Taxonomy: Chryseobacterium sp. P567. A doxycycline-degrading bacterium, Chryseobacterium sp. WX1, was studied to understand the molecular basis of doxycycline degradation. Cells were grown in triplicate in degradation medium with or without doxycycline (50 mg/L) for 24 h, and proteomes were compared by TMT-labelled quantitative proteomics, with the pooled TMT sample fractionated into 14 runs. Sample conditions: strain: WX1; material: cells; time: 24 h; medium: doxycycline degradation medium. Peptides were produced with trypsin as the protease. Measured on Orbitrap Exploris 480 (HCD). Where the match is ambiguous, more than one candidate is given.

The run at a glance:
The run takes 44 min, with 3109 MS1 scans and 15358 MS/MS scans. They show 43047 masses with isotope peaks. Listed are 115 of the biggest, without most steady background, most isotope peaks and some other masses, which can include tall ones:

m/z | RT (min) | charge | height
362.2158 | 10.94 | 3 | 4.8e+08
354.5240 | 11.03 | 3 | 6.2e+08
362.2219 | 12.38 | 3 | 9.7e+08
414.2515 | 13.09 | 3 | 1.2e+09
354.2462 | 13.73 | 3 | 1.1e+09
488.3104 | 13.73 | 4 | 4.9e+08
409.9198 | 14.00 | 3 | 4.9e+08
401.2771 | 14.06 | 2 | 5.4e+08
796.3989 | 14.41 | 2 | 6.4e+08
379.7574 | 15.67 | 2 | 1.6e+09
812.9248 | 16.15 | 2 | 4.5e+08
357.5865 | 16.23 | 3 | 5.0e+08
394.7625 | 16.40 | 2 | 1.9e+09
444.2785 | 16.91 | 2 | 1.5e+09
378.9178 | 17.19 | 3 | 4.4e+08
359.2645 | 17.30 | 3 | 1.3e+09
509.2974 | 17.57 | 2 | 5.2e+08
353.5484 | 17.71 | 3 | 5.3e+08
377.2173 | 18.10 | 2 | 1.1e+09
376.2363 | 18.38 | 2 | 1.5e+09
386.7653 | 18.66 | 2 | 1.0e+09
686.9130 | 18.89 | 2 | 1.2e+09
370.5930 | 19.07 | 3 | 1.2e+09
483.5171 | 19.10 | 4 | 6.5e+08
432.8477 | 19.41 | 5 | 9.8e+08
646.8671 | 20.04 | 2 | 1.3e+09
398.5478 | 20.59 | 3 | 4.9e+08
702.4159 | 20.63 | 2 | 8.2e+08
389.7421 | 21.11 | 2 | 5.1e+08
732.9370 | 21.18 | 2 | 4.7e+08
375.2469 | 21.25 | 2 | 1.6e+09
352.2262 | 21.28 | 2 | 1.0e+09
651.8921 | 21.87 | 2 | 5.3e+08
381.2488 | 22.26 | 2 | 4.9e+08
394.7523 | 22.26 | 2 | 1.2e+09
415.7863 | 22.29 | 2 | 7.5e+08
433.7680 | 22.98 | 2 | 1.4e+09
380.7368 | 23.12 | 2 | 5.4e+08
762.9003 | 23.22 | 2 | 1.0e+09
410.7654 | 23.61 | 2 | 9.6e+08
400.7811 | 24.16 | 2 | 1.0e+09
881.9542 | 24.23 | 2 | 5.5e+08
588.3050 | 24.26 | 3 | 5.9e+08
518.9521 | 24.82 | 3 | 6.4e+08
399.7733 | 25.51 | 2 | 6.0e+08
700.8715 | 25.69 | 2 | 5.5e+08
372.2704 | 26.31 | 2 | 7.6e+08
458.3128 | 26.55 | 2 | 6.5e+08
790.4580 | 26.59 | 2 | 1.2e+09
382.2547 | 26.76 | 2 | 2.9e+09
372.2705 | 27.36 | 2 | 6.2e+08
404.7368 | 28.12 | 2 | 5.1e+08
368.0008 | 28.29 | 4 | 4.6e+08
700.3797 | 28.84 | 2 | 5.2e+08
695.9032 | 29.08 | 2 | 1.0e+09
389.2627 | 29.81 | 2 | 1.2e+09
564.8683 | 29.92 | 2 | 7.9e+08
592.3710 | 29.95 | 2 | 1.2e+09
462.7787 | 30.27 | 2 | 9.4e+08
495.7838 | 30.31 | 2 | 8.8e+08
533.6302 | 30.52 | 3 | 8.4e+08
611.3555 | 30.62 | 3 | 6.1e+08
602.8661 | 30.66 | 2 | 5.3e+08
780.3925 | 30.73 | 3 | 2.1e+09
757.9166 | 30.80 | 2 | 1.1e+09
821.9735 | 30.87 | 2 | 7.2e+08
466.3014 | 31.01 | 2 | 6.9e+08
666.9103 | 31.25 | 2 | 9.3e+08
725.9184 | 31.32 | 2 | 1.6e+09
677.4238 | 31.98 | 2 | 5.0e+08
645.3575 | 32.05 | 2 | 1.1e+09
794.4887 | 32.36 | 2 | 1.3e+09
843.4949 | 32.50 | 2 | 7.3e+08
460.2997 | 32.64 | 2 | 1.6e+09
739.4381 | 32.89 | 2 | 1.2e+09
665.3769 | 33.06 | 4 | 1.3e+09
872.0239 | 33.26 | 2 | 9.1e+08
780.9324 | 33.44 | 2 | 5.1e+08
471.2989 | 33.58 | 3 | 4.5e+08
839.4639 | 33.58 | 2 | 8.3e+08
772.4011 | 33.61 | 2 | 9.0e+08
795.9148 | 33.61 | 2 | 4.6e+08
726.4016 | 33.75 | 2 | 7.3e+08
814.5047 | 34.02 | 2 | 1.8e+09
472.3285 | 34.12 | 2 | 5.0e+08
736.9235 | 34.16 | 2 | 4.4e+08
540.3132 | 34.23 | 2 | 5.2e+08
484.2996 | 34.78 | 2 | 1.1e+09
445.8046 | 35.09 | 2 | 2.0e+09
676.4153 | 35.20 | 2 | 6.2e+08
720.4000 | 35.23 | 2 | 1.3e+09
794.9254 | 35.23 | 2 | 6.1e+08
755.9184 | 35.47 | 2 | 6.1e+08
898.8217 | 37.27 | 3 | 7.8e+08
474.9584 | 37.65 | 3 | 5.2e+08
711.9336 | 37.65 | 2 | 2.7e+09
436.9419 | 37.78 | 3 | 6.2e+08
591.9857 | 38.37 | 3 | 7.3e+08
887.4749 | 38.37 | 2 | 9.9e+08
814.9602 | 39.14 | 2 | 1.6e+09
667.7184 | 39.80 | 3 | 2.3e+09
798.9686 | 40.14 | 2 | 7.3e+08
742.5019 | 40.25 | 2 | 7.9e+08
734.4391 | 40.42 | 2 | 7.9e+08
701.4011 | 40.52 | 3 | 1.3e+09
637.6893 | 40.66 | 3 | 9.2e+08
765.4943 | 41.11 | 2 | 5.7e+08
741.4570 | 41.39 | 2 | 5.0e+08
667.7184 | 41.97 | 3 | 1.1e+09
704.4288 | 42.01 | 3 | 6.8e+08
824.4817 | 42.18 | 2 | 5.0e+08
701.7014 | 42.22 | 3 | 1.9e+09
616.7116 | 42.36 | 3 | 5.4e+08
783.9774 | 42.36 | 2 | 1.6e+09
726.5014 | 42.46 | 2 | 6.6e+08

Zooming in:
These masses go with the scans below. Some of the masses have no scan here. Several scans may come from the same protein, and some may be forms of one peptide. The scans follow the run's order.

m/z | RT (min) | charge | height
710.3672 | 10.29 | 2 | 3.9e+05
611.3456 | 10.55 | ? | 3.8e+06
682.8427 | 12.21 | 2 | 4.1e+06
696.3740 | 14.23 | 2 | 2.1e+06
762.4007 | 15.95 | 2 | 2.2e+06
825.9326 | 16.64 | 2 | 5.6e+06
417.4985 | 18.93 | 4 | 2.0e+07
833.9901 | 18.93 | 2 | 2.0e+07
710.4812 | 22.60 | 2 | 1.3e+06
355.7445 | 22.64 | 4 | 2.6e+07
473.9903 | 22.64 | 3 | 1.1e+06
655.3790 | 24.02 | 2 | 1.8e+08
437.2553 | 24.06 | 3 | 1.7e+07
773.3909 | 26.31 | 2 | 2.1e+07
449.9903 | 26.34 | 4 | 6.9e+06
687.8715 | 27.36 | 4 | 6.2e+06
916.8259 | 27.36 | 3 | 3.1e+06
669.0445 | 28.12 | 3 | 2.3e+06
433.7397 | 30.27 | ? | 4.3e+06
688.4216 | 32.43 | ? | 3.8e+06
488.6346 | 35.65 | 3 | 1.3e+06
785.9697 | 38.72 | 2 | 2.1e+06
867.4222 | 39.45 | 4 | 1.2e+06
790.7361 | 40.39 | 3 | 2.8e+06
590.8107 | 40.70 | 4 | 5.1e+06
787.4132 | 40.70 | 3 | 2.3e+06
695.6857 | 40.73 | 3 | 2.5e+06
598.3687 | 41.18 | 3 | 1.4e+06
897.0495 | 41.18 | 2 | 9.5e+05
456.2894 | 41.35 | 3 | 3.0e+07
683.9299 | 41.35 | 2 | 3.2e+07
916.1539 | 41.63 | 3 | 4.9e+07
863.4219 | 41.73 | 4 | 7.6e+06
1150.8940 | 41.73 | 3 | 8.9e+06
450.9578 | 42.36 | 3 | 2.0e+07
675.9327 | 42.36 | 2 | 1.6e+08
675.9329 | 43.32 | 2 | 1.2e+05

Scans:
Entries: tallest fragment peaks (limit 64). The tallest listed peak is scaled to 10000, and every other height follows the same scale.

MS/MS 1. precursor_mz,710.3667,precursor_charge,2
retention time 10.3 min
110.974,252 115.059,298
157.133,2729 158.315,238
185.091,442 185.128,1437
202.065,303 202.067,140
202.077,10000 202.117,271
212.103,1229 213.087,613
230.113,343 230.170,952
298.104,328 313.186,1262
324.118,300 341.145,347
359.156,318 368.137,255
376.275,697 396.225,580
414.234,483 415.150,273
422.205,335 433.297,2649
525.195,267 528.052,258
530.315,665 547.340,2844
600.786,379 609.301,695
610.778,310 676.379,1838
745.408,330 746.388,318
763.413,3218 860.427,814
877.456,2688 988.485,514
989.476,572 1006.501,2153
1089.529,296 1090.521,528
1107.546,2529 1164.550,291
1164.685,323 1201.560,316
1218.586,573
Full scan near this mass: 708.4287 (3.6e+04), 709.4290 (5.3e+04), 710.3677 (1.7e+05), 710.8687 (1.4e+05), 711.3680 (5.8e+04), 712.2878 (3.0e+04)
Leading candidate: AIQTENSENGK[TMT6plex] (prob. 99%)
Peak assignments:
* 157.133 = a2
* 185.128 = b2
* 202.117 = internal QT-CO
* 212.103 = internal QT-H2O
* 230.113 = internal QT
* 230.170 = whole tag
* 313.186 = b3
* 341.145 = internal QTE-H2O
* 359.156 = internal QTE
* 376.275 = y1
* 396.225 = b4-H2O
* 414.234 = b4
* 433.297 = y2
* 530.315 = y3-NH3
* 547.340 = y3
* 609.301 = y9-H2O^2
* 676.379 = y4
* 745.408 = y5-H2O
* 746.388 = y5-NH3
* 763.413 = y5
* 860.427 = y6-NH3
* 877.456 = y6
* 988.485 = y7-H2O
* 989.476 = y7-NH3
* 1006.501 = y7
* 1089.529 = y8-H2O
* 1090.521 = y8-NH3
* 1107.546 = y8
* 1218.586 = y9-NH3

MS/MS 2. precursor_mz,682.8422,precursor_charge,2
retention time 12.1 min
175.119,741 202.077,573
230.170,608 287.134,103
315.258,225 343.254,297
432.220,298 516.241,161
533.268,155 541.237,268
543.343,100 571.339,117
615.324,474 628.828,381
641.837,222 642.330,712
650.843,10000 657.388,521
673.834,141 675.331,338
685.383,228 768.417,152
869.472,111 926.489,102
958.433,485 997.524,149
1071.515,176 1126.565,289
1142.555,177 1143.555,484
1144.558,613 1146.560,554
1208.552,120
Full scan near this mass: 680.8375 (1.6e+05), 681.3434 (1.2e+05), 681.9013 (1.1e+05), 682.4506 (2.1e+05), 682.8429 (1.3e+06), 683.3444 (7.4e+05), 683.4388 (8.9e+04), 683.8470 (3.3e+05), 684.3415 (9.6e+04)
Leading candidate: [TMT6plex]-LNNNM[Oxidation]TGAER (prob. 90%)
Peak assignments:
* 175.119 = y1
* 230.170 = whole tag
* 287.134 = y2-NH3
* 315.258 = a1
* 343.254 = b1
* 432.220 = y4
* 516.241 = y5-NH3
* 533.268 = y5
* 543.343 = a3
* 571.339 = b3
* 650.843 = prec-CH4SO^2
* 657.388 = a4
* 673.834 = prec-H2O^2
* 685.383 = b4
* 768.417 = b5-CH4SO
* 869.472 = b6-CH4SO
* 926.489 = b7-CH4SO
* 958.433 = y9-CH4SO
* 997.524 = b8-CH4SO
* 1126.565 = b9-CH4SO

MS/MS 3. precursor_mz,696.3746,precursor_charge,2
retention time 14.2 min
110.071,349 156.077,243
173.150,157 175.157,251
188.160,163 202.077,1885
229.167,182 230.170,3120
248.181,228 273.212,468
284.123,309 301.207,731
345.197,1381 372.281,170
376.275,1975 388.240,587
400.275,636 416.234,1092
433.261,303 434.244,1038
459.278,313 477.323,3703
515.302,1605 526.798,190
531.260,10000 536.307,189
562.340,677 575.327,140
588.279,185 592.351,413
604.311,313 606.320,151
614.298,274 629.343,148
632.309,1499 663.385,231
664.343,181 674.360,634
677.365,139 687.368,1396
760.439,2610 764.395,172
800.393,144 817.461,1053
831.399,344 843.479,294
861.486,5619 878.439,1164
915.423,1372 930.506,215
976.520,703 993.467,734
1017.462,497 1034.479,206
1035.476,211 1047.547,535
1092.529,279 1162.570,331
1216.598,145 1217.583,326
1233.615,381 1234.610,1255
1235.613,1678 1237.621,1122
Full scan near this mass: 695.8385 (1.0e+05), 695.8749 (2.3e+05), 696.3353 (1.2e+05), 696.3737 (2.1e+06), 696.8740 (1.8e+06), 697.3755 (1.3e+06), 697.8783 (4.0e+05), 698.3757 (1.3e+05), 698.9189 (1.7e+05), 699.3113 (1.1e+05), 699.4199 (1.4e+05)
Leading candidate: [TMT6plex]-DAN[Deamidated]TPADTK[TMT6plex] (prob. 99%)
Peak assignments:
* 230.170 = whole tag
* 284.123 = internal PAD
* 345.197 = b1
* 376.275 = y1
* 388.240 = a2
* 416.234 = b2
* 477.323 = y2
* 531.260 = b3
* 575.327 = y3-NH3
* 592.351 = y3
* 604.311 = a4
* 614.298 = b4-H2O
* 632.309 = b4
* 663.385 = y4
* 687.368 = prec-H2O^2
* 760.439 = y5
* 800.393 = b6
* 843.479 = y6-H2O
* 861.486 = y6
* 915.423 = b7
* 976.520 = y7
* 1047.547 = y8

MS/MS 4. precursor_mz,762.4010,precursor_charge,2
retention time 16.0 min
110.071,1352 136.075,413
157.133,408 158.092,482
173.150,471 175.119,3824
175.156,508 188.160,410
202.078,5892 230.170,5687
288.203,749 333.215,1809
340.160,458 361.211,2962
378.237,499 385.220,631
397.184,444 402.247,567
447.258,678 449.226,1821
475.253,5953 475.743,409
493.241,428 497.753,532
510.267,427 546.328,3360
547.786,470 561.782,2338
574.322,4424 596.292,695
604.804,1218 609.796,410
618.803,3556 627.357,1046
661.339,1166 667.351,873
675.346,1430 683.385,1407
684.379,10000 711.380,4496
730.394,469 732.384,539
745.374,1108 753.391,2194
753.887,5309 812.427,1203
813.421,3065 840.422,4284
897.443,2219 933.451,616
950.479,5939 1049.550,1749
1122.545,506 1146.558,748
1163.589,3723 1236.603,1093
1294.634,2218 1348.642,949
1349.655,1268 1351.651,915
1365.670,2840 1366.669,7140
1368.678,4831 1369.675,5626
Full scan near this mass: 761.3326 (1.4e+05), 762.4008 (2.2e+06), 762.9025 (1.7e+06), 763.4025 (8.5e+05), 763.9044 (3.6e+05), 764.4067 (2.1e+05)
Leading candidate: [TMT6plex]-MNVHEGPQNIR (prob. 99%)
Peak assignments:
* 110.071 = imm. H
* 158.092 = y1-NH3
* 175.119 = y1
* 230.170 = whole tag
* 288.203 = y2
* 333.215 = a1
* 340.160 = internal PQN
* 361.211 = b1
* 385.220 = y3-NH3
* 397.184 = internal GPQN
* 402.247 = y3
* 447.258 = a2
* 449.226 = b6^2
* 475.253 = b2
* 475.743 = y8^2
* 497.753 = b7^2
* 546.328 = a3
* 561.782 = b8^2
* 574.322 = b3
* 609.796 = b9-H2O^2
* 618.803 = b9^2
* 627.357 = y5
* 667.351 = y6-NH3
* 675.346 = b10^2
* 683.385 = a4
* 684.379 = y6
* 711.380 = b4
* 753.391 = prec-H2O^2
* 753.887 = prec-NH3^2
* 812.427 = a5
* 813.421 = y7
* 840.422 = b5
* 897.443 = b6
* 933.451 = y8-NH3
* 950.479 = y8
* 1049.550 = y9
* 1146.558 = y10-NH3
* 1163.589 = y10
* 1236.603 = b9

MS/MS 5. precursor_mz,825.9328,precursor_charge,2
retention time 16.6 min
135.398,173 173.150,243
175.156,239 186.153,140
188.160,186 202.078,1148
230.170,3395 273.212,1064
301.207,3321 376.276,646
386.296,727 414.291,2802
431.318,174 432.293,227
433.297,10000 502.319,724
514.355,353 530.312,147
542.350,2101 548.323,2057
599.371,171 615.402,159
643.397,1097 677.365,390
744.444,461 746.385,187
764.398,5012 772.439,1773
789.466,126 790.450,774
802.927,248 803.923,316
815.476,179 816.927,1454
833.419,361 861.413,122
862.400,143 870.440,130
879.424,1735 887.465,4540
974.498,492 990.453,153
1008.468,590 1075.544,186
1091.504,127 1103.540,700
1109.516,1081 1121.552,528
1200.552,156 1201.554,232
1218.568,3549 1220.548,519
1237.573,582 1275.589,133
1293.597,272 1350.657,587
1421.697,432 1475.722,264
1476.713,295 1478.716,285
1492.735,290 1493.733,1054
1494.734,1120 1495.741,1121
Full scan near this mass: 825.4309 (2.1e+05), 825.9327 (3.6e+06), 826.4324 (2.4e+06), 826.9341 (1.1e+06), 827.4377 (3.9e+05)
Leading candidate: [TMT6plex]-AIQTEN[Deamidated]SEN[Deamidated]GK[TMT6plex] (prob. 99%)
Peak assignments:
* 230.170 = whole tag
* 273.212 = a1
* 301.207 = b1
* 376.276 = y1
* 386.296 = a2
* 414.291 = b2
* 433.297 = y2
* 514.355 = a3
* 530.312 = y3-H2O
* 542.350 = b3
* 548.323 = y3
* 615.402 = a4
* 643.397 = b4
* 677.365 = y4
* 744.444 = a5
* 746.385 = y5-H2O
* 764.398 = y5
* 772.439 = b5
* 816.927 = prec-H2O^2
* 861.413 = y6-H2O
* 862.400 = y6-NH3
* 870.440 = b6-NH3
* 879.424 = y6
* 887.465 = b6
* 974.498 = b7
* 990.453 = y7-H2O
* 1008.468 = y7
* 1075.544 = a8
* 1091.504 = y8-H2O
* 1103.540 = b8
* 1109.516 = y8
* 1200.552 = b9-H2O
* 1218.568 = b9
* 1220.548 = y9-NH3
* 1237.573 = y9
* 1275.589 = b10
* 1350.657 = y10

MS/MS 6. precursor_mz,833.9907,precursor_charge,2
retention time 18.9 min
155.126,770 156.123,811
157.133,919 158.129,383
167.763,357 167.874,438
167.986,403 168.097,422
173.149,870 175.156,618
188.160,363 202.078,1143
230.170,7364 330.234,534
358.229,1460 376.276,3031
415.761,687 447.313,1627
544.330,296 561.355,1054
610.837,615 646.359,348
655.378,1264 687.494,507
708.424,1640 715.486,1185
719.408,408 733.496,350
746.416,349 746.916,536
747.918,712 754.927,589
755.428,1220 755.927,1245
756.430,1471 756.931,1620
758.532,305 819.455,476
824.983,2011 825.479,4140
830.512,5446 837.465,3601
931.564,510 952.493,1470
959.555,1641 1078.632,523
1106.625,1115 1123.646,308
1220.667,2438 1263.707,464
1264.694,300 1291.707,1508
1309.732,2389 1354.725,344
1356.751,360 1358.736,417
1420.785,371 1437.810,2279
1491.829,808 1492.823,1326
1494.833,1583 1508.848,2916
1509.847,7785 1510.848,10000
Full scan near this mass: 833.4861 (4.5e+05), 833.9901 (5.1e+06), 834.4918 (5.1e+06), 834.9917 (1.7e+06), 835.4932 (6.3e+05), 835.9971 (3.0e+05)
Leading candidate: [TMT6plex]-QK[TMT6plex]DEFNAK[TMT6plex] (prob. 99%)
Peak assignments:
* 230.170 = whole tag
* 330.234 = a1
* 358.229 = b1
* 376.276 = y1
* 447.313 = y2
* 544.330 = y3-NH3
* 561.355 = y3
* 610.837 = b6^2
* 646.359 = b7^2
* 655.378 = y7^2
* 687.494 = a2
* 708.424 = y4
* 715.486 = b2
* 819.455 = y5-H2O
* 824.983 = prec-H2O^2
* 825.479 = prec-NH3^2
* 830.512 = b3
* 837.465 = y5
* 931.564 = a4
* 952.493 = y6
* 959.555 = b4
* 1078.632 = a5
* 1106.625 = b5
* 1220.667 = b6
* 1263.707 = a7
* 1291.707 = b7

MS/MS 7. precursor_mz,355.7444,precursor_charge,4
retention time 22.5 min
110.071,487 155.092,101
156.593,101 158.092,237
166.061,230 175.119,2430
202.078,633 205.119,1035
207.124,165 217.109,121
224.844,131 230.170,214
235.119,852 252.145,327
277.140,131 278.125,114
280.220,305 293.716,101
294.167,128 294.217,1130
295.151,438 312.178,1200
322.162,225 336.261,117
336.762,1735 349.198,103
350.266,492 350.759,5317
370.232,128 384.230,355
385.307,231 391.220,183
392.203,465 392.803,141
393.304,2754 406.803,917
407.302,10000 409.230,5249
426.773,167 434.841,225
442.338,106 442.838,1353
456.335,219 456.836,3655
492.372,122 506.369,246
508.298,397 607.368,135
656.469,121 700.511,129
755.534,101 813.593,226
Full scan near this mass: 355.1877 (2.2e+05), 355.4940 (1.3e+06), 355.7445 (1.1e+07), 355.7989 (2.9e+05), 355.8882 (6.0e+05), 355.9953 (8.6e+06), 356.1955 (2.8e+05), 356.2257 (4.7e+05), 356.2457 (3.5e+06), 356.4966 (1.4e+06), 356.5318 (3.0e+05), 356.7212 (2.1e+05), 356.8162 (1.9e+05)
Leading candidate: [TMT6plex]-K[TMT6plex]IIVVPHR (prob. 99%)
Peak assignments:
* 110.071 = imm. H
* 156.593 = y2^2
* 158.092 = y1-NH3
* 175.119 = y1
* 205.119 = y3^2
* 207.124 = internal PH-CO
* 230.170 = whole tag
* 235.119 = internal PH
* 294.167 = y2-H2O
* 294.217 = b1^2
* 295.151 = y2-NH3
* 312.178 = y2
* 350.759 = b2^2
* 391.220 = y3-H2O
* 392.203 = y3-NH3
* 407.302 = b3^2
* 409.230 = y3
* 456.836 = b4^2
* 506.369 = b5^2
* 508.298 = y4
* 607.368 = y5
* 700.511 = b2
* 813.593 = b3

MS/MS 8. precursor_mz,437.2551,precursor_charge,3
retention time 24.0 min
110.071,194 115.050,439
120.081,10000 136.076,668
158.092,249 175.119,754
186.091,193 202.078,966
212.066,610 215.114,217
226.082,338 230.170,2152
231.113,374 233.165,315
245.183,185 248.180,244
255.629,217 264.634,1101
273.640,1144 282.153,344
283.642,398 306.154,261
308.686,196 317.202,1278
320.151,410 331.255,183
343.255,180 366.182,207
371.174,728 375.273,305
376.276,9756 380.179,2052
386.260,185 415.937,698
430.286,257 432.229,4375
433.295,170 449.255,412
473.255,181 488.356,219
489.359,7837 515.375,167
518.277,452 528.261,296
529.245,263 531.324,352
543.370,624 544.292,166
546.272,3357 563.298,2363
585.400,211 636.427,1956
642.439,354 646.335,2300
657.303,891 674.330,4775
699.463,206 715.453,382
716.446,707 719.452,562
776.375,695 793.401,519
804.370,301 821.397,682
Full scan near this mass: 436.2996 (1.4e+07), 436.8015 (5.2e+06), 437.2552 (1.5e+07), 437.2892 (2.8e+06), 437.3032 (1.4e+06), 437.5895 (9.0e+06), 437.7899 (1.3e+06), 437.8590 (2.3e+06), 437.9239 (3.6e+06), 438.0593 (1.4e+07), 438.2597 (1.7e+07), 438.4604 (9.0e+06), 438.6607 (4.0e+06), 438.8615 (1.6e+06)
Leading candidate: [TMT6plex]-SDNQFIK[TMT6plex] (prob. 85%)
Peak assignments:
* 120.081 = imm. F
* 230.170 = whole tag
* 245.183 = y2^2
* 317.202 = b1
* 376.276 = y1
* 432.229 = b2
* 489.359 = y2
* 518.277 = a3
* 528.261 = b3-H2O
* 529.245 = b3-NH3
* 546.272 = b3
* 636.427 = y3
* 646.335 = a4
* 657.303 = b4-NH3
* 674.330 = b4
* 793.401 = a5
* 804.370 = b5-NH3
* 821.397 = b5

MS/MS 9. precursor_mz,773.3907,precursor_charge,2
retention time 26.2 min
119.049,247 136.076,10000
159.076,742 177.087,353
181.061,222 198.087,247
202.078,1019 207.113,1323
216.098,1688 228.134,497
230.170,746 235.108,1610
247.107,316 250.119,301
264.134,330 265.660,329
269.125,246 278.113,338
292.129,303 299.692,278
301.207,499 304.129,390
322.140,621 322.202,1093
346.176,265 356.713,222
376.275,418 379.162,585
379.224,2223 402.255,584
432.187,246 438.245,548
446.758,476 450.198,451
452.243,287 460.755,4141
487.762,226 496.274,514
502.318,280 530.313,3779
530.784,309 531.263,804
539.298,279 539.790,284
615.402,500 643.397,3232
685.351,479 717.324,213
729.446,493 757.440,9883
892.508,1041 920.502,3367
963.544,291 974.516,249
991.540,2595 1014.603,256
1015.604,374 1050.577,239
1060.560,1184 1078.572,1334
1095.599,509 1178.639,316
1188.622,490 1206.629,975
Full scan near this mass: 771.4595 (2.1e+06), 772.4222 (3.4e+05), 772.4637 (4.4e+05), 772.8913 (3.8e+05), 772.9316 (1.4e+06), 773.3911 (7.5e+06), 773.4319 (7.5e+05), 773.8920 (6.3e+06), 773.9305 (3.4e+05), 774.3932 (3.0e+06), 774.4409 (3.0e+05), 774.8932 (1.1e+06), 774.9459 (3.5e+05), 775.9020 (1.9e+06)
Leading candidate: [TMT6plex]-ATQLNYASQYAS (prob. 99%)
Peak assignments:
* 136.076 = imm. Y
* 159.076 = y2-H2O
* 177.087 = y2
* 198.087 = internal SQ-H2O
* 207.113 = internal YA-CO
* 216.098 = internal SQ
* 228.134 = internal LN
* 230.170 = whole tag
* 235.108 = internal YA
* 250.119 = internal NY-CO
* 264.134 = internal QY-CO
* 278.113 = internal NY
* 292.129 = internal QY
* 301.207 = b1
* 322.140 = y3-H2O
* 379.162 = internal SQY
* 402.255 = b2
* 450.198 = y4-H2O
* 502.318 = a3
* 530.313 = b3
* 615.402 = a4
* 643.397 = b4
* 729.446 = a5
* 757.440 = b5
* 892.508 = a6
* 920.502 = b6
* 963.544 = a7
* 974.516 = b7-NH3
* 991.540 = b7
* 1050.577 = a8
* 1060.560 = b8-H2O
* 1078.572 = b8
* 1178.639 = a9
* 1188.622 = b9-H2O
* 1206.629 = b9

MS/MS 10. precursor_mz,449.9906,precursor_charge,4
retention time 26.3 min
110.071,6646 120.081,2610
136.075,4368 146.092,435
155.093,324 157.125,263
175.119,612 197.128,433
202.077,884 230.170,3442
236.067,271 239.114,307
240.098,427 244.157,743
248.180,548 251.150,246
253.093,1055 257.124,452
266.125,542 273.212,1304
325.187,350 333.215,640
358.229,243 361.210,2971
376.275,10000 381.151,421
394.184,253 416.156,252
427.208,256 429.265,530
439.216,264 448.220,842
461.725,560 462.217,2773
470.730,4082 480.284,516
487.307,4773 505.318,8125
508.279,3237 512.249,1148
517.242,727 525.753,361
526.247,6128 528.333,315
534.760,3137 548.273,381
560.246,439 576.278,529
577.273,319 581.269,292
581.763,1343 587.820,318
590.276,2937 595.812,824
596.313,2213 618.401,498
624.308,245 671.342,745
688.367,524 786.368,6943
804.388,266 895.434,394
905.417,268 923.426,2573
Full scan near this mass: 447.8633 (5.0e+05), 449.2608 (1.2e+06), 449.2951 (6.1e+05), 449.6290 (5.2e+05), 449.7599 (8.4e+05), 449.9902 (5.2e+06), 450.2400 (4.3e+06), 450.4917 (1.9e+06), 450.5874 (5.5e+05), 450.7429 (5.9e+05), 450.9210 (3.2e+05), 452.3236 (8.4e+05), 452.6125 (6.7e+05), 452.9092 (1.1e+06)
Leading candidate: [TMT6plex]-MFYDHQQIEK[TMT6plex] (prob. 99%)
Peak assignments:
* 110.071 = imm. H
* 120.081 = imm. F
* 136.075 = imm. Y
* 230.170 = whole tag
* 244.157 = y2-H2O^2
* 253.093 = internal DH
* 257.124 = internal QQ
* 266.125 = internal HQ
* 333.215 = a1
* 361.210 = b1
* 376.275 = y1
* 381.151 = internal DHQ
* 394.184 = internal HQQ
* 416.156 = internal YDH
* 462.217 = b5^2
* 480.284 = a2
* 487.307 = y2-H2O
* 505.318 = y2
* 508.279 = b2
* 517.242 = b6-H2O^2
* 526.247 = b6^2
* 581.269 = b7-H2O^2
* 581.763 = b7-NH3^2
* 590.276 = b7^2
* 618.401 = y3
* 671.342 = b3
* 786.368 = b4
* 895.434 = a5
* 905.417 = b5-H2O
* 923.426 = b5

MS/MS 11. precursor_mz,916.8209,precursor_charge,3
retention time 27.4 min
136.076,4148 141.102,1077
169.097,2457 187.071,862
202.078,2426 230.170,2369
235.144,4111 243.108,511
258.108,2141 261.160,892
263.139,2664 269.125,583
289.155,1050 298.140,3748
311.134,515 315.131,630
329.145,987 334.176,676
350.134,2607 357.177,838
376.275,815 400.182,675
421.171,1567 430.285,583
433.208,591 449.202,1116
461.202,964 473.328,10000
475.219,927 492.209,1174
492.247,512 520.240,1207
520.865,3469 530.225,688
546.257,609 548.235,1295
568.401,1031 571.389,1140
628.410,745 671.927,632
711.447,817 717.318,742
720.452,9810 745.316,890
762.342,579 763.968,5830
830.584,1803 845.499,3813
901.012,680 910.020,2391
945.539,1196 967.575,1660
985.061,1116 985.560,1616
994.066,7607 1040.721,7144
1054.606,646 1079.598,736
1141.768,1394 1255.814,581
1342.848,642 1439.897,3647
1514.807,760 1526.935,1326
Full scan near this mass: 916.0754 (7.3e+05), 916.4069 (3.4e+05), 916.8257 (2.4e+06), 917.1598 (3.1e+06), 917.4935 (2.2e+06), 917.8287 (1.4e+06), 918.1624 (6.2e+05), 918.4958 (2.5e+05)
Leading candidate: VYADAAGNPAEYSPSNTPLK[TMT6plex]PK[TMT6plex] (prob. 99%)
Peak assignments:
* 136.076 = imm. Y
* 141.102 = internal PA-CO
* 169.097 = internal PA
* 187.071 = internal AD
* 230.170 = whole tag
* 235.144 = a2
* 243.108 = internal AGN
* 258.108 = internal ADA
* 263.139 = b2
* 269.125 = internal GNP
* 298.140 = internal PAE
* 315.131 = internal DAAG
* 329.145 = internal ADAA
* 334.176 = b3
* 350.134 = internal YAD
* 376.275 = y1
* 400.182 = internal PSNT
* 421.171 = internal YADA
* 449.202 = b4
* 461.202 = internal PAEY
* 473.328 = y2
* 492.247 = a5
* 520.240 = b5
* 520.865 = y5^2
* 548.235 = internal PAEYS
* 568.401 = internal PLK[TMT6plex]
* 571.389 = y6^2
* 628.410 = y7^2
* 671.927 = y8^2
* 711.447 = y9-H2O^2
* 720.452 = y9^2
* 745.316 = b8-NH3
* 762.342 = b8
* 763.968 = y10^2
* 830.584 = y3
* 845.499 = y11^2
* 901.012 = y12-H2O^2
* 910.020 = y12^2
* 945.539 = y13^2
* 985.061 = y14-H2O^2
* 985.560 = y14-NH3^2
* 994.066 = y14^2
* 1040.721 = y5
* 1079.598 = y16^2
* 1141.768 = y6
* 1255.814 = y7
* 1342.848 = y8
* 1439.897 = y9
* 1526.935 = y10

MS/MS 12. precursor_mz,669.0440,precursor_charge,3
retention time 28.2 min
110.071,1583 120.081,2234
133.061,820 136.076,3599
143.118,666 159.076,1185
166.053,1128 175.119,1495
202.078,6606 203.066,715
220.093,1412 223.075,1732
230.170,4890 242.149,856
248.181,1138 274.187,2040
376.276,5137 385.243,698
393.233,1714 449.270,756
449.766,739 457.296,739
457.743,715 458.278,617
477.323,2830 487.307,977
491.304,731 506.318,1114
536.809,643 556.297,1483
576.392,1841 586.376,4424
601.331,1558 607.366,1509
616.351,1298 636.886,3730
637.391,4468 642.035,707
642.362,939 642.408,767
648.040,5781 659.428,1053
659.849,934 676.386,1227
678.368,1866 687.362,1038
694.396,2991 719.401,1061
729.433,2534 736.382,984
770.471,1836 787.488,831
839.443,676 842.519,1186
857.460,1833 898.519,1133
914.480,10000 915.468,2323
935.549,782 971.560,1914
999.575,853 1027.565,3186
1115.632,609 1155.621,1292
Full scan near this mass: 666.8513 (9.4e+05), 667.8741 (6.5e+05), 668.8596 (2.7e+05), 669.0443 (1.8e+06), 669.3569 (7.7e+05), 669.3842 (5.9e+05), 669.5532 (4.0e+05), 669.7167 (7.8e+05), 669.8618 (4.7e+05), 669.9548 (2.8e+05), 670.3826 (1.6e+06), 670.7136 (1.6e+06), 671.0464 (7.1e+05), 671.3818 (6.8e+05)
Leading candidate: [TMT6plex]-YLTSYGIQQMVNK[TMT6plex] picked at isotope +2 (prob. 85%) or [TMT6plex]-YLTSYGIQQMVN[Deamidated]K[TMT6plex] picked at isotope +1 (prob. 10%)
The extra dalton could be deamidation or an isotope peak.
Peak assignments (first sequence):
* 136.076 = imm. Y
* 230.170 = whole tag
* 376.276 = y1
* 393.233 = b1
* 506.318 = b2
* 536.809 = y7-NH3^2
* 607.366 = b3
* 676.386 = b4-H2O
* 694.396 = b4
* 839.443 = b5-H2O
* 857.460 = b5
* 914.480 = b6
* 999.575 = a7
* 1027.565 = b7
* 1155.621 = b8

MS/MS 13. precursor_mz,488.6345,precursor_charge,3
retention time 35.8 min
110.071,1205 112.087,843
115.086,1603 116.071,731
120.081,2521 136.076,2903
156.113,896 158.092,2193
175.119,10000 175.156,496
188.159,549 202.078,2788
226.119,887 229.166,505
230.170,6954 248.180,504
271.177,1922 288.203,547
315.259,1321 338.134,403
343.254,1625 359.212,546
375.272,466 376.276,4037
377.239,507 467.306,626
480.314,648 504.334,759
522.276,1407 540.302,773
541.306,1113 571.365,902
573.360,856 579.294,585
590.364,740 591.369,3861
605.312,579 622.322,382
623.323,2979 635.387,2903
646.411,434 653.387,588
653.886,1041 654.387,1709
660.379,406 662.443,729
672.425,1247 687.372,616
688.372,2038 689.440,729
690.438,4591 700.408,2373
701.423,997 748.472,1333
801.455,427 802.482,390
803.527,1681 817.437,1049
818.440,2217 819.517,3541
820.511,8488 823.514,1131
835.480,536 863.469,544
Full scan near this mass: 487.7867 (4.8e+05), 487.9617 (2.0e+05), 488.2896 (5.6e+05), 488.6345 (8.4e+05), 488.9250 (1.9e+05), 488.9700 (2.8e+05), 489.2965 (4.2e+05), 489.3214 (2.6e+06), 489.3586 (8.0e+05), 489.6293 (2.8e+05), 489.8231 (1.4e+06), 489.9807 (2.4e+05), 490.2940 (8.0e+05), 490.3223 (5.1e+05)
Leading candidate: unknown

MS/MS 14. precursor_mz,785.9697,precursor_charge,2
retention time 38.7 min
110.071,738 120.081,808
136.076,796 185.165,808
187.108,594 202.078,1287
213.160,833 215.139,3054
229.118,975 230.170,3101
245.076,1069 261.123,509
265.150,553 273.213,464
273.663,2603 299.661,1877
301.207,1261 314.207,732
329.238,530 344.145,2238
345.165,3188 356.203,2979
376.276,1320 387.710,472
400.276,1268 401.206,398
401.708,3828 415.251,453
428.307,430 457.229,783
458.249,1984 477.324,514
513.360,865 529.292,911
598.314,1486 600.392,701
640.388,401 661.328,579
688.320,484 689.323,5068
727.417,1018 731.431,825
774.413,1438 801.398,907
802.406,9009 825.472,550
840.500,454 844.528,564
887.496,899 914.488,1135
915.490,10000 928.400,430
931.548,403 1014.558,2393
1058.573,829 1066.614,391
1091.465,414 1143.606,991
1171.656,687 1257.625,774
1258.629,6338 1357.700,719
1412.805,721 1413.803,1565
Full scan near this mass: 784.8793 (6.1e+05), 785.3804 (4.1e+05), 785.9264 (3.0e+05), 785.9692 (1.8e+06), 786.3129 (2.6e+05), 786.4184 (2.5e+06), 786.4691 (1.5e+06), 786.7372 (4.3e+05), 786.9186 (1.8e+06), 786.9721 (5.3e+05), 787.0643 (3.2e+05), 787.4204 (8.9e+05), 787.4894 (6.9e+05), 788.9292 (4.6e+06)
Leading candidate: [TMT6plex]-AVLSMISYTK[TMT6plex] (prob. 90%)
Peak assignments:
* 136.076 = imm. Y
* 230.170 = whole tag
* 273.213 = a1
* 301.207 = b1
* 376.276 = y1
* 400.276 = b2
* 477.324 = y2
* 513.360 = b3
* 600.392 = b4
* 640.388 = y3
* 727.417 = y4
* 731.431 = b5
* 840.500 = y5
* 931.548 = b7
* 1058.573 = y7
* 1171.656 = y8

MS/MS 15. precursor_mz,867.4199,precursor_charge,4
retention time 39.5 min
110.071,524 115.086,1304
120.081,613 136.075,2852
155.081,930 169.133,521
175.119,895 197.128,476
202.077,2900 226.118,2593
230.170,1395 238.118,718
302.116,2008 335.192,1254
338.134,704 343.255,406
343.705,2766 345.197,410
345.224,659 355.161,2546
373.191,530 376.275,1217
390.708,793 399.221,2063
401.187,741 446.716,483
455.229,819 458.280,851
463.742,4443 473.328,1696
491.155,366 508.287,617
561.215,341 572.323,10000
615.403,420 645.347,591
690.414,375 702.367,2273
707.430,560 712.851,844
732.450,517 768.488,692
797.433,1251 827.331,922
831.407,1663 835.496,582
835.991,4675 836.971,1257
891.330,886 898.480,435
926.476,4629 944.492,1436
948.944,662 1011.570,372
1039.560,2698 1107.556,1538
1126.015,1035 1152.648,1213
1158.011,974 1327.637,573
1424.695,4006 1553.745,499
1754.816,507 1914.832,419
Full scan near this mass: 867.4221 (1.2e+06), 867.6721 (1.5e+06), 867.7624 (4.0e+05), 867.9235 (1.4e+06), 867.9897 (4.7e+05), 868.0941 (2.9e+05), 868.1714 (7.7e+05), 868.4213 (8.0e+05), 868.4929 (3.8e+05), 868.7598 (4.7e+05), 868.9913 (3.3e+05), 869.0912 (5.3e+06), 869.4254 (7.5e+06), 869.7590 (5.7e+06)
Leading candidate: [TMT6plex]-DLNPQELLPGM[Oxidation]VC[Carbamidomethyl]SNEPGYYLEGHYGIR (prob. 98%)
Peak assignments:
* 110.071 = imm. H
* 136.075 = imm. Y
* 155.081 = internal PG
* 175.119 = y1
* 226.118 = internal PQ
* 230.170 = whole tag
* 302.116 = internal PGM[Oxidation]
* 345.197 = b1
* 345.224 = y3
* 355.161 = internal PQE
* 401.187 = internal PGM[Oxidation]V
* 458.280 = b2
* 463.742 = y8-H2O^2
* 491.155 = internal C[Carbamidomethyl]SNE
* 508.287 = y4
* 561.215 = internal PGM[Oxidation]VC[Carbamidomethyl]
* 572.323 = b3
* 645.347 = y5
* 702.367 = y6
* 712.851 = y12^2
* 797.433 = b5
* 831.407 = y7
* 898.480 = a6
* 926.476 = b6
* 944.492 = y8
* 1011.570 = a7
* 1039.560 = b7
* 1107.556 = y9
* 1126.015 = y20-CH4SO^2
* 1152.648 = b8
* 1158.011 = y20^2
* 1327.637 = y11
* 1424.695 = y12
* 1553.745 = y13
* 1754.816 = y15
* 1914.832 = y16

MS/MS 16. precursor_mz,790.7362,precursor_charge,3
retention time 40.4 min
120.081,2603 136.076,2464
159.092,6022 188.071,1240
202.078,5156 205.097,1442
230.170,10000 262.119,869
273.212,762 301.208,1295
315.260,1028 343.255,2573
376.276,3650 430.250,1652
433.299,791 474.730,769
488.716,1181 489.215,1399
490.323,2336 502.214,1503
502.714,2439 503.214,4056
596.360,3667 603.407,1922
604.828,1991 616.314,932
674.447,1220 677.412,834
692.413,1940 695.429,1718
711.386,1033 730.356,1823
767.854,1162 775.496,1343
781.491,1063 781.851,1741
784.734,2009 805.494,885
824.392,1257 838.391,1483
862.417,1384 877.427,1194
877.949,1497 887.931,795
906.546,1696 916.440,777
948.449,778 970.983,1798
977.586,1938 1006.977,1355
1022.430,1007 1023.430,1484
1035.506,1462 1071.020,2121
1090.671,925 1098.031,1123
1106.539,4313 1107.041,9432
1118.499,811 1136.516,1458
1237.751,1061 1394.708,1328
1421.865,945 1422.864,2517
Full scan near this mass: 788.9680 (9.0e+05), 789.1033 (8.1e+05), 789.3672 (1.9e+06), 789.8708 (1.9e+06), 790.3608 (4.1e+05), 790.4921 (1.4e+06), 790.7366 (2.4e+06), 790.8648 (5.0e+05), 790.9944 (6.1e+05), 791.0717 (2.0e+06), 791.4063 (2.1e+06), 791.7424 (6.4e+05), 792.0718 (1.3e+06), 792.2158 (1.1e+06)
Leading candidate: [TMT6plex]-AEGENFVGESFGSIVGYK[TMT6plex] with a sodium ion in place of a proton (+21.982 Da); the site is not settled (prob. 90%)
Peak assignments:
* 120.081 = imm. F
* 136.076 = imm. Y
* 230.170 = whole tag
* 273.212 = a1
* 301.208 = b1
* 376.276 = y1
* 430.250 = b2
* 596.360 = y3
* 616.314 = b4
* 695.429 = y4
* 730.356 = b5
* 784.734 = prec-H2O^3
* 877.427 = b6
* 877.949 = y14^2
* 970.983 = y16^2
* 1035.506 = y17^2
* 1394.708 = y11

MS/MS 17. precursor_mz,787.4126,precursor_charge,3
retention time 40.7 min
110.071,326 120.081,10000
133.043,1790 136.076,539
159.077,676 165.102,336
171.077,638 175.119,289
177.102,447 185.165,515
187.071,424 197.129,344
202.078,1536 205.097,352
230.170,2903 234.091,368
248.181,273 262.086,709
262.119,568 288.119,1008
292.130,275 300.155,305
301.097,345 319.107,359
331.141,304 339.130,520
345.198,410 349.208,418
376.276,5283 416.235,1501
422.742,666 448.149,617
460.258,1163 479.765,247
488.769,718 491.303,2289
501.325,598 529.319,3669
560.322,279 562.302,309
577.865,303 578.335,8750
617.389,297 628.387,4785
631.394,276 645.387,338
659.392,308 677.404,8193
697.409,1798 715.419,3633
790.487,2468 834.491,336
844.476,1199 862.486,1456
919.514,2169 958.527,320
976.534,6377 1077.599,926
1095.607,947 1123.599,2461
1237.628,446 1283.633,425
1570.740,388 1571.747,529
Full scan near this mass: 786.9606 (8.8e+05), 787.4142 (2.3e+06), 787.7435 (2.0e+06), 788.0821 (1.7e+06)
Leading candidate: [TMT6plex]-DAIVSFGGFC[Carbamidomethyl]TGEIVSDK[TMT6plex] (prob. 99%)
Peak assignments:
* 120.081 = imm. F
* 133.043 = imm. C(cam)
* 159.077 = internal TG
* 177.102 = internal FG-CO
* 187.071 = internal GE
* 205.097 = internal FG
* 230.170 = whole tag
* 234.091 = internal C[Carbamidomethyl]T-CO
* 262.086 = internal C[Carbamidomethyl]T
* 262.119 = internal FGG
* 288.119 = internal TGE
* 292.130 = internal SFG
* 300.155 = internal GEI
* 301.097 = internal C[Carbamidomethyl]TG-H2O
* 319.107 = internal C[Carbamidomethyl]TG
* 345.198 = b1
* 376.276 = y1
* 416.235 = b2
* 448.149 = internal C[Carbamidomethyl]TGE
* 491.303 = y2
* 501.325 = a3
* 529.319 = b3
* 560.322 = y3-H2O
* 578.335 = y3
* 628.387 = b4
* 659.392 = y4-H2O
* 677.404 = y4
* 697.409 = b5-H2O
* 715.419 = b5
* 790.487 = y5
* 834.491 = a6
* 844.476 = b6-H2O
* 862.486 = b6
* 919.514 = b7
* 958.527 = b8-H2O
* 976.534 = b8
* 1077.599 = y8
* 1095.607 = a9
* 1123.599 = b9
* 1237.628 = y9
* 1283.633 = b10
* 1570.740 = b13
* 1571.747 = b13 isotope

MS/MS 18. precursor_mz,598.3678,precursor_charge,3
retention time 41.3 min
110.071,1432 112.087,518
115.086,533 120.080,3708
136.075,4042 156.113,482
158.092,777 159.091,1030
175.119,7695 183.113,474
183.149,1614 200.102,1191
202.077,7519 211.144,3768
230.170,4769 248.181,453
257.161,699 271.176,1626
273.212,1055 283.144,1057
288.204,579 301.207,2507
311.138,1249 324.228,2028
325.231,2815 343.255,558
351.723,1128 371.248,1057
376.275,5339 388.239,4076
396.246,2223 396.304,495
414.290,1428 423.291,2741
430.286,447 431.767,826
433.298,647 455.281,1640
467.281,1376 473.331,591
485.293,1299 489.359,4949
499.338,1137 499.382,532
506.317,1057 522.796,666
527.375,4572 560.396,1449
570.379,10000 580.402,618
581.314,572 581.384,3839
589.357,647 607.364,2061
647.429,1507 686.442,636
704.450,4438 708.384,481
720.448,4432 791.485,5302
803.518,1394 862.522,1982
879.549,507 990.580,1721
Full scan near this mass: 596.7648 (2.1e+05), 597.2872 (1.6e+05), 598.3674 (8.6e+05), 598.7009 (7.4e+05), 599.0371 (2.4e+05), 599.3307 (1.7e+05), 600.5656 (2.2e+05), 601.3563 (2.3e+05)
Leading candidate: [TMT6plex]-YITLAAQVGSALK[TMT6plex] (prob. 99%)
Peak assignments:
* 136.075 = imm. Y
* 230.170 = whole tag
* 376.275 = y1
* 396.246 = y10^3
* 489.359 = y2
* 506.317 = b2
* 560.396 = y3
* 589.357 = b3-H2O
* 607.364 = b3
* 647.429 = y4
* 686.442 = y5-H2O
* 704.450 = y5
* 720.448 = b4
* 791.485 = b5
* 803.518 = y6
* 862.522 = b6
* 990.580 = b7

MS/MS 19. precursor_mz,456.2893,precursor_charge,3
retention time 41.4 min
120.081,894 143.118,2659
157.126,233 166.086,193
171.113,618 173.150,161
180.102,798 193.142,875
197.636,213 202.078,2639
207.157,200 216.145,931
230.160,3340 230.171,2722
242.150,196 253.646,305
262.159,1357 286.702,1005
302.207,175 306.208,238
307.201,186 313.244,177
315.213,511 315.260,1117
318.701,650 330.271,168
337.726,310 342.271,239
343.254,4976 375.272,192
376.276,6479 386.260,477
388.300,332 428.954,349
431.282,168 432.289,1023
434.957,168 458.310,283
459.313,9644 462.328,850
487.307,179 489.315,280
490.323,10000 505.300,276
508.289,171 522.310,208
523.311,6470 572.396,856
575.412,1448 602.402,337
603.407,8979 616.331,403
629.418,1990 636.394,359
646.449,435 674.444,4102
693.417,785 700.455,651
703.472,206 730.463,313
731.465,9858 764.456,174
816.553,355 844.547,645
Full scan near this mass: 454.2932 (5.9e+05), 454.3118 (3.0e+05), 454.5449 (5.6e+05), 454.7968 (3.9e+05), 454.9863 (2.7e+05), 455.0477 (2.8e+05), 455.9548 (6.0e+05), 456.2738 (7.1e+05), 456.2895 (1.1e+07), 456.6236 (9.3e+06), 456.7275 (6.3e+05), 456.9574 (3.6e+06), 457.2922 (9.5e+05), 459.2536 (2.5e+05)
Leading candidate: [TMT6plex]-LFLAGLM[Oxidation]K[TMT6plex] (prob. 99%)
Peak assignments:
* 120.081 = imm. F
* 143.118 = internal GL-CO
* 171.113 = internal GL
* 230.160 = y2-CH4SO^2
* 230.171 = whole tag
* 242.150 = internal LAG
* 253.646 = y2-NH3^2
* 262.159 = y2^2
* 286.702 = y3-CH4SO^2
* 315.260 = a1
* 318.701 = y3^2
* 343.254 = b1
* 376.276 = y1
* 434.957 = prec-CH4SO^3
* 459.313 = y2-CH4SO
* 462.328 = a2
* 490.323 = b2
* 505.300 = y2-H2O
* 523.311 = y2
* 572.396 = y3-CH4SO
* 575.412 = a3
* 603.407 = b3
* 629.418 = y4-CH4SO
* 636.394 = y3
* 646.449 = a4
* 674.444 = b4
* 693.417 = y4
* 700.455 = y5-CH4SO
* 703.472 = a5
* 731.465 = b5
* 764.456 = y5
* 816.553 = a6
* 844.547 = b6

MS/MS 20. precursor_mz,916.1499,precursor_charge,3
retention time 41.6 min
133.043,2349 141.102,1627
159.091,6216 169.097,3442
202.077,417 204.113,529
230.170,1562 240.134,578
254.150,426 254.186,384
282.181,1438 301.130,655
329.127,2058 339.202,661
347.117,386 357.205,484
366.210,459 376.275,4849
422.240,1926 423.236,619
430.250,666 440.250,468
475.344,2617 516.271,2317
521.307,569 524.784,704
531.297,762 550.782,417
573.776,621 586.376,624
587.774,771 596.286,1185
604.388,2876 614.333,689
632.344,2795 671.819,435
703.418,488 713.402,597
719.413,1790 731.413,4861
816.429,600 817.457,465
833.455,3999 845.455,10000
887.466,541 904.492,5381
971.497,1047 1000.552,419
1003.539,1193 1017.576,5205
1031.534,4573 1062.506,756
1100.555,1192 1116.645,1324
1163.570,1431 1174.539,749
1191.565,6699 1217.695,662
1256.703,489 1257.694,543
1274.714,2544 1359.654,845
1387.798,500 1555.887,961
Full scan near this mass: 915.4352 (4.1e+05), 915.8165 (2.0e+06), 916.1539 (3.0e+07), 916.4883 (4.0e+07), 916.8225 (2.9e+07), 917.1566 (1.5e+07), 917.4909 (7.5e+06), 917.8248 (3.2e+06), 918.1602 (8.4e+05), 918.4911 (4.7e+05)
Leading candidate: [TMT6plex]-AETTVNWC[Carbamidomethyl]PALGTVLANDEVK[TMT6plex] (prob. 99%)
Peak assignments:
* 133.043 = imm. C(cam)
* 141.102 = internal PA-CO
* 159.091 = imm. W
* 169.097 = internal PA
* 230.170 = whole tag
* 282.181 = internal PAL
* 301.130 = internal NW
* 329.127 = internal C[Carbamidomethyl]PA
* 339.202 = internal PALG
* 347.117 = internal WC[Carbamidomethyl]
* 376.275 = y1
* 430.250 = b2
* 440.250 = internal PALGT
* 475.344 = y2
* 531.297 = b3
* 586.376 = y3-H2O
* 604.388 = y3
* 614.333 = b4-H2O
* 632.344 = b4
* 703.418 = a5
* 713.402 = b5-H2O
* 719.413 = y4
* 731.413 = b5
* 816.429 = y5-NH3
* 817.457 = a6
* 833.455 = y5
* 845.455 = b6
* 887.466 = y6-NH3
* 904.492 = y6
* 1000.552 = y7-NH3
* 1003.539 = a7
* 1017.576 = y7
* 1031.534 = b7
* 1116.645 = y8
* 1163.570 = a8
* 1174.539 = b8-NH3
* 1191.565 = b8
* 1217.695 = y9
* 1256.703 = y10-H2O
* 1257.694 = y10-NH3
* 1274.714 = y10
* 1359.654 = b10
* 1387.798 = y11
* 1555.887 = y13

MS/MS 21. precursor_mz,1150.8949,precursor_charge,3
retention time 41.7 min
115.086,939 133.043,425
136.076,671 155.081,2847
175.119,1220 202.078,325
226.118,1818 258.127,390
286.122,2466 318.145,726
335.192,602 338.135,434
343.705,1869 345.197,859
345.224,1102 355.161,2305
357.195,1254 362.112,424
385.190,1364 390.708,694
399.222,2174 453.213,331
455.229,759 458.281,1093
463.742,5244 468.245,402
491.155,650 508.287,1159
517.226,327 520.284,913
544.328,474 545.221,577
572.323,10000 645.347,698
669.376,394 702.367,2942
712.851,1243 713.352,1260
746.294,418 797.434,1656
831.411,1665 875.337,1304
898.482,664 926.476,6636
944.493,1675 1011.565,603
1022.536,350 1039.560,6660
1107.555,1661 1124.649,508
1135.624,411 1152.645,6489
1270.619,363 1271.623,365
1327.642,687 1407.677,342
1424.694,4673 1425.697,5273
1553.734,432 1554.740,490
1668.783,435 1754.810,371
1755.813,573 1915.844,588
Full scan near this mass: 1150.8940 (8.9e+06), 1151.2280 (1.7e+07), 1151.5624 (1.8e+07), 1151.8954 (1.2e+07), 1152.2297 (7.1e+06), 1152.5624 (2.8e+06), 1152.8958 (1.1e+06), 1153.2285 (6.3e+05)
Compared with scan 15, the neutral mass is about 15.99 Da lighter. Shared peaks include that scan's y7, y8, y9, y11, y12, y12^2, y13 and y15.
Leading candidate: [TMT6plex]-DLNPQELLPGMVC[Carbamidomethyl]SNEPGYYLEGHYGIR (prob. 99%)
Peak assignments:
* 133.043 = imm. C(cam)
* 136.076 = imm. Y
* 155.081 = internal PG
* 175.119 = y1
* 226.118 = internal PQ
* 286.122 = internal PGM
* 318.145 = internal PGY
* 345.197 = b1
* 345.224 = y3
* 355.161 = internal PQE
* 362.112 = internal C[Carbamidomethyl]SN
* 385.190 = internal PGMV
* 458.281 = b2
* 463.742 = y8-H2O^2
* 468.245 = internal PQEL
* 491.155 = internal C[Carbamidomethyl]SNE
* 508.287 = y4
* 544.328 = a3
* 545.221 = internal PGMVC[Carbamidomethyl]
* 572.323 = b3
* 645.347 = y5
* 669.376 = b4
* 702.367 = y6
* 712.851 = y12^2
* 713.352 = y12^2 isotope
* 797.434 = b5
* 831.411 = y7
* 898.482 = a6
* 926.476 = b6
* 944.493 = y8
* 1011.565 = a7
* 1022.536 = b7-NH3
* 1039.560 = b7
* 1107.555 = y9
* 1124.649 = a8
* 1135.624 = b8-NH3
* 1152.645 = b8
* 1270.619 = y10
* 1271.623 = y10 isotope
* 1327.642 = y11
* 1407.677 = y12-NH3
* 1424.694 = y12
* 1425.697 = y12 isotope
* 1553.734 = y13
* 1554.740 = y13 isotope
* 1754.810 = y15
* 1755.813 = y15 isotope

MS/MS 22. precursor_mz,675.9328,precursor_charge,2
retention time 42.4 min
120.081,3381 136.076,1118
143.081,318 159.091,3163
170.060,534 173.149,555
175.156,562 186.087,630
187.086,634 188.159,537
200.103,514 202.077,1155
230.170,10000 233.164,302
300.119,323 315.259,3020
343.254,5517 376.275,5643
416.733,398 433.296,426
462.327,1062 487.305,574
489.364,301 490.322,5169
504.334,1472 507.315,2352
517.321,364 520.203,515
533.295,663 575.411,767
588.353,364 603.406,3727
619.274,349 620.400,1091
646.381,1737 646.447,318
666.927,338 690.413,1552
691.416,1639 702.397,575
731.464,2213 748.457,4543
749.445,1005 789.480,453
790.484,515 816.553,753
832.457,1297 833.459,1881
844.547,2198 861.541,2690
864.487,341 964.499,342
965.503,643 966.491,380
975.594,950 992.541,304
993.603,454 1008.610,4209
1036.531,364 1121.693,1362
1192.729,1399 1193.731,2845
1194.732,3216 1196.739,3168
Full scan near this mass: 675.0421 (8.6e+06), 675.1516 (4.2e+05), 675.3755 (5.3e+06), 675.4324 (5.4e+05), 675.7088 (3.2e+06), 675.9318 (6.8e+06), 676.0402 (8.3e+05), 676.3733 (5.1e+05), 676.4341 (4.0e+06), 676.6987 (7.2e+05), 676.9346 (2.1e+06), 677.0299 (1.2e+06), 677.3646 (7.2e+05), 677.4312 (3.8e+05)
Compared with scan 19, the neutral mass is about 16.00 Da lighter. The peaks in common include that scan's b1, b2, b3, b5, b6 and y1. Moved by the same mass: scan 19's y2 to 507.315, y3 to 620.400, y5 to 748.457.
Leading candidate: [TMT6plex]-LFLAGLMK[TMT6plex] (prob. 95%)
Peak assignments:
* 120.081 = imm. F
* 230.170 = whole tag
* 315.259 = a1
* 343.254 = b1
* 376.275 = y1
* 462.327 = a2
* 490.322 = b2
* 507.315 = y2
* 575.411 = a3
* 603.406 = b3
* 620.400 = y3
* 666.927 = prec-H2O^2
* 731.464 = b5
* 748.457 = y5
* 816.553 = a6
* 844.547 = b6
* 861.541 = y6
* 975.594 = b7
* 1008.610 = y7

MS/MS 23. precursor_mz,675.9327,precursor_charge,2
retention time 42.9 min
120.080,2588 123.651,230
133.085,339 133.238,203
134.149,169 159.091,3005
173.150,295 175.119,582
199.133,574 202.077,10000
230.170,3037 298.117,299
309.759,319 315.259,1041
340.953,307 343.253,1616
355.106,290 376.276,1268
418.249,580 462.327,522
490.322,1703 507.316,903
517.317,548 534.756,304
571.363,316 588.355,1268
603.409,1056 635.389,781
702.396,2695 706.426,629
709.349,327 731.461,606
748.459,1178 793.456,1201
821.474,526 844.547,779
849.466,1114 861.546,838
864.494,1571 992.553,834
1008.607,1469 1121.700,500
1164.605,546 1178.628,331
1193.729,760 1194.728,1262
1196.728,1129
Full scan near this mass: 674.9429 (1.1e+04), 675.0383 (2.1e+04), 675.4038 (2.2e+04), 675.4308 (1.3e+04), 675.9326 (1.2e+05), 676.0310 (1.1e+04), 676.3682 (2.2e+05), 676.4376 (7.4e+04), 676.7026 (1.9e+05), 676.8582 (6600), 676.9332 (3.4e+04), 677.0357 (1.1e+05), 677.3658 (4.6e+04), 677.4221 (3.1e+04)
The same precursor as scan 22. Shared peaks include scan 22's b3, b5, b6, y1, y2, y5, y6 and y7.
Leading candidate: [TMT6plex]-LFLAGLMK[TMT6plex] (prob. 98%)
Peak assignments:
* 120.080 = imm. F
* 230.170 = whole tag
* 315.259 = a1
* 343.253 = b1
* 376.276 = y1
* 462.327 = a2
* 490.322 = b2
* 507.316 = y2
* 603.409 = b3
* 731.461 = b5
* 748.459 = y5
* 844.547 = b6
* 861.546 = y6
* 1008.607 = y7

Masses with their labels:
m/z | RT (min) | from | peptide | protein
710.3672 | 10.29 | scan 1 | AIQTENSENGK[TMT6plex] | Dipeptidyl-peptidase (A0A411DRR5)
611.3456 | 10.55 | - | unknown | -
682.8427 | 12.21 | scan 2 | [TMT6plex]-LNNNM[Oxidation]TGAER | Dipeptidyl-peptidase (A0A411DRR5)
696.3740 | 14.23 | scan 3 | [TMT6plex]-DAN[Deamidated]TPADTK[TMT6plex] | Dipeptidyl-peptidase (A0A411DRR5)
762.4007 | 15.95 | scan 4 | [TMT6plex]-MNVHEGPQNIR | Aminopeptidase P family protein (A0A411DIP1)
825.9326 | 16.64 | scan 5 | [TMT6plex]-AIQTEN[Deamidated]SEN[Deamidated]GK[TMT6plex] | Dipeptidyl-peptidase (A0A411DRR5)
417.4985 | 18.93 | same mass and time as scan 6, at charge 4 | [TMT6plex]-QK[TMT6plex]DEFNAK[TMT6plex] | Dipeptidyl-peptidase (A0A411DRR5)
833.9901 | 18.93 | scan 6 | [TMT6plex]-QK[TMT6plex]DEFNAK[TMT6plex] | Dipeptidyl-peptidase (A0A411DRR5)
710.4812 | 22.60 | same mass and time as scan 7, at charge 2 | [TMT6plex]-K[TMT6plex]IIVVPHR | leuS
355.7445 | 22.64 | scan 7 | [TMT6plex]-K[TMT6plex]IIVVPHR | leuS
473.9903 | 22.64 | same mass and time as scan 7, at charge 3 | [TMT6plex]-K[TMT6plex]IIVVPHR | leuS
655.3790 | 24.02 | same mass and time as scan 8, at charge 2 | [TMT6plex]-SDNQFIK[TMT6plex] | Aminopeptidase P family protein (A0A411DIP1)
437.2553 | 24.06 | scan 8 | [TMT6plex]-SDNQFIK[TMT6plex] | Aminopeptidase P family protein (A0A411DIP1)
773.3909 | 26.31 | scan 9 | [TMT6plex]-ATQLNYASQYAS | Dipeptidyl-peptidase (A0A411DRR5)
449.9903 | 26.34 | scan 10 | [TMT6plex]-MFYDHQQIEK[TMT6plex] | leuS
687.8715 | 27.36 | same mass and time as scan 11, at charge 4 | VYADAAGNPAEYSPSNTPLK[TMT6plex]PK[TMT6plex] | Dipeptidyl-peptidase (A0A411DRR5)
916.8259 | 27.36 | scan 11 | VYADAAGNPAEYSPSNTPLK[TMT6plex]PK[TMT6plex] | Dipeptidyl-peptidase (A0A411DRR5)
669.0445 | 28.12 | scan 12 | [TMT6plex]-YLTSYGIQQMVNK[TMT6plex] picked at isotope +2 | a variant or close relative of Dipeptidyl-peptidase (A0A411DRR5)
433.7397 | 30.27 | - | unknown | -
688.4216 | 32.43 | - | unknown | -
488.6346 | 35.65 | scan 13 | unknown | -
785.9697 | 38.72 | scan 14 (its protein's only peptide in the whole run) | [TMT6plex]-AVLSMISYTK[TMT6plex] | DUF4836 family protein (A0A411DRQ7) (rests on one peptide)
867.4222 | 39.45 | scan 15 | [TMT6plex]-DLNPQELLPGM[Oxidation]VC[Carbamidomethyl]SNEPGYYLEGHYGIR | Aminopeptidase P family protein (A0A411DIP1)
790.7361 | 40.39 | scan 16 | [TMT6plex]-AEGENFVGESFGSIVGYK[TMT6plex] plus a sodium ion in place of a proton (+21.982 Da), site not determined | Aminopeptidase P family protein (A0A411DIP1)
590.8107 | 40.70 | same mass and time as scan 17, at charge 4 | [TMT6plex]-DAIVSFGGFC[Carbamidomethyl]TGEIVSDK[TMT6plex] | Dipeptidyl-peptidase (A0A411DRR5)
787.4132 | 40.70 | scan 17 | [TMT6plex]-DAIVSFGGFC[Carbamidomethyl]TGEIVSDK[TMT6plex] | Dipeptidyl-peptidase (A0A411DRR5)
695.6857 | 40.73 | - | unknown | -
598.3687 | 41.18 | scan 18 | [TMT6plex]-YITLAAQVGSALK[TMT6plex] | Dipeptidyl-peptidase (A0A411DRR5)
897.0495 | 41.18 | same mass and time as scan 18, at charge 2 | [TMT6plex]-YITLAAQVGSALK[TMT6plex] | Dipeptidyl-peptidase (A0A411DRR5)
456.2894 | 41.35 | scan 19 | [TMT6plex]-LFLAGLM[Oxidation]K[TMT6plex] | Dipeptidyl-peptidase (A0A411DRR5)
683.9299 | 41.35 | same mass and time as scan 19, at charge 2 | [TMT6plex]-LFLAGLM[Oxidation]K[TMT6plex] | Dipeptidyl-peptidase (A0A411DRR5)
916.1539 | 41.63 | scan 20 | [TMT6plex]-AETTVNWC[Carbamidomethyl]PALGTVLANDEVK[TMT6plex] | leuS
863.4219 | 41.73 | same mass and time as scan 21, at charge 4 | [TMT6plex]-DLNPQELLPGMVC[Carbamidomethyl]SNEPGYYLEGHYGIR | Aminopeptidase P family protein (A0A411DIP1)
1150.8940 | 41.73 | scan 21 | [TMT6plex]-DLNPQELLPGMVC[Carbamidomethyl]SNEPGYYLEGHYGIR | Aminopeptidase P family protein (A0A411DIP1)
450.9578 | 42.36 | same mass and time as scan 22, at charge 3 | [TMT6plex]-LFLAGLMK[TMT6plex] | Dipeptidyl-peptidase (A0A411DRR5)
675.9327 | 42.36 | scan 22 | [TMT6plex]-LFLAGLMK[TMT6plex] | Dipeptidyl-peptidase (A0A411DRR5)
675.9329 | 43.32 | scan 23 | [TMT6plex]-LFLAGLMK[TMT6plex] | Dipeptidyl-peptidase (A0A411DRR5)

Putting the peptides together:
- Scans 1, 2, 3, 5, 6, 9, 11, 12, 17, 18, 19, 22 and 23: 10 peptides of Dipeptidyl-peptidase (EU348_18435, A0A411DRR5, Chryseobacterium indologenes) or of its close relatives.
- Scans 4, 8, 15, 16 and 21: 4 peptides of Aminopeptidase P family protein (EU348_03315, A0A411DIP1, Chryseobacterium indologenes). These scans cover residues 282-288, 349-366, 473-483 and 485-512 of its 589 residues.
- Scans 7, 10 and 20: 3 peptides of Leucine--tRNA ligase (leuS, A0AAD0YWU1, Chryseobacterium indologenes). These scans cover residues 1-10, 208-228 and 924-931 of its 937 residues.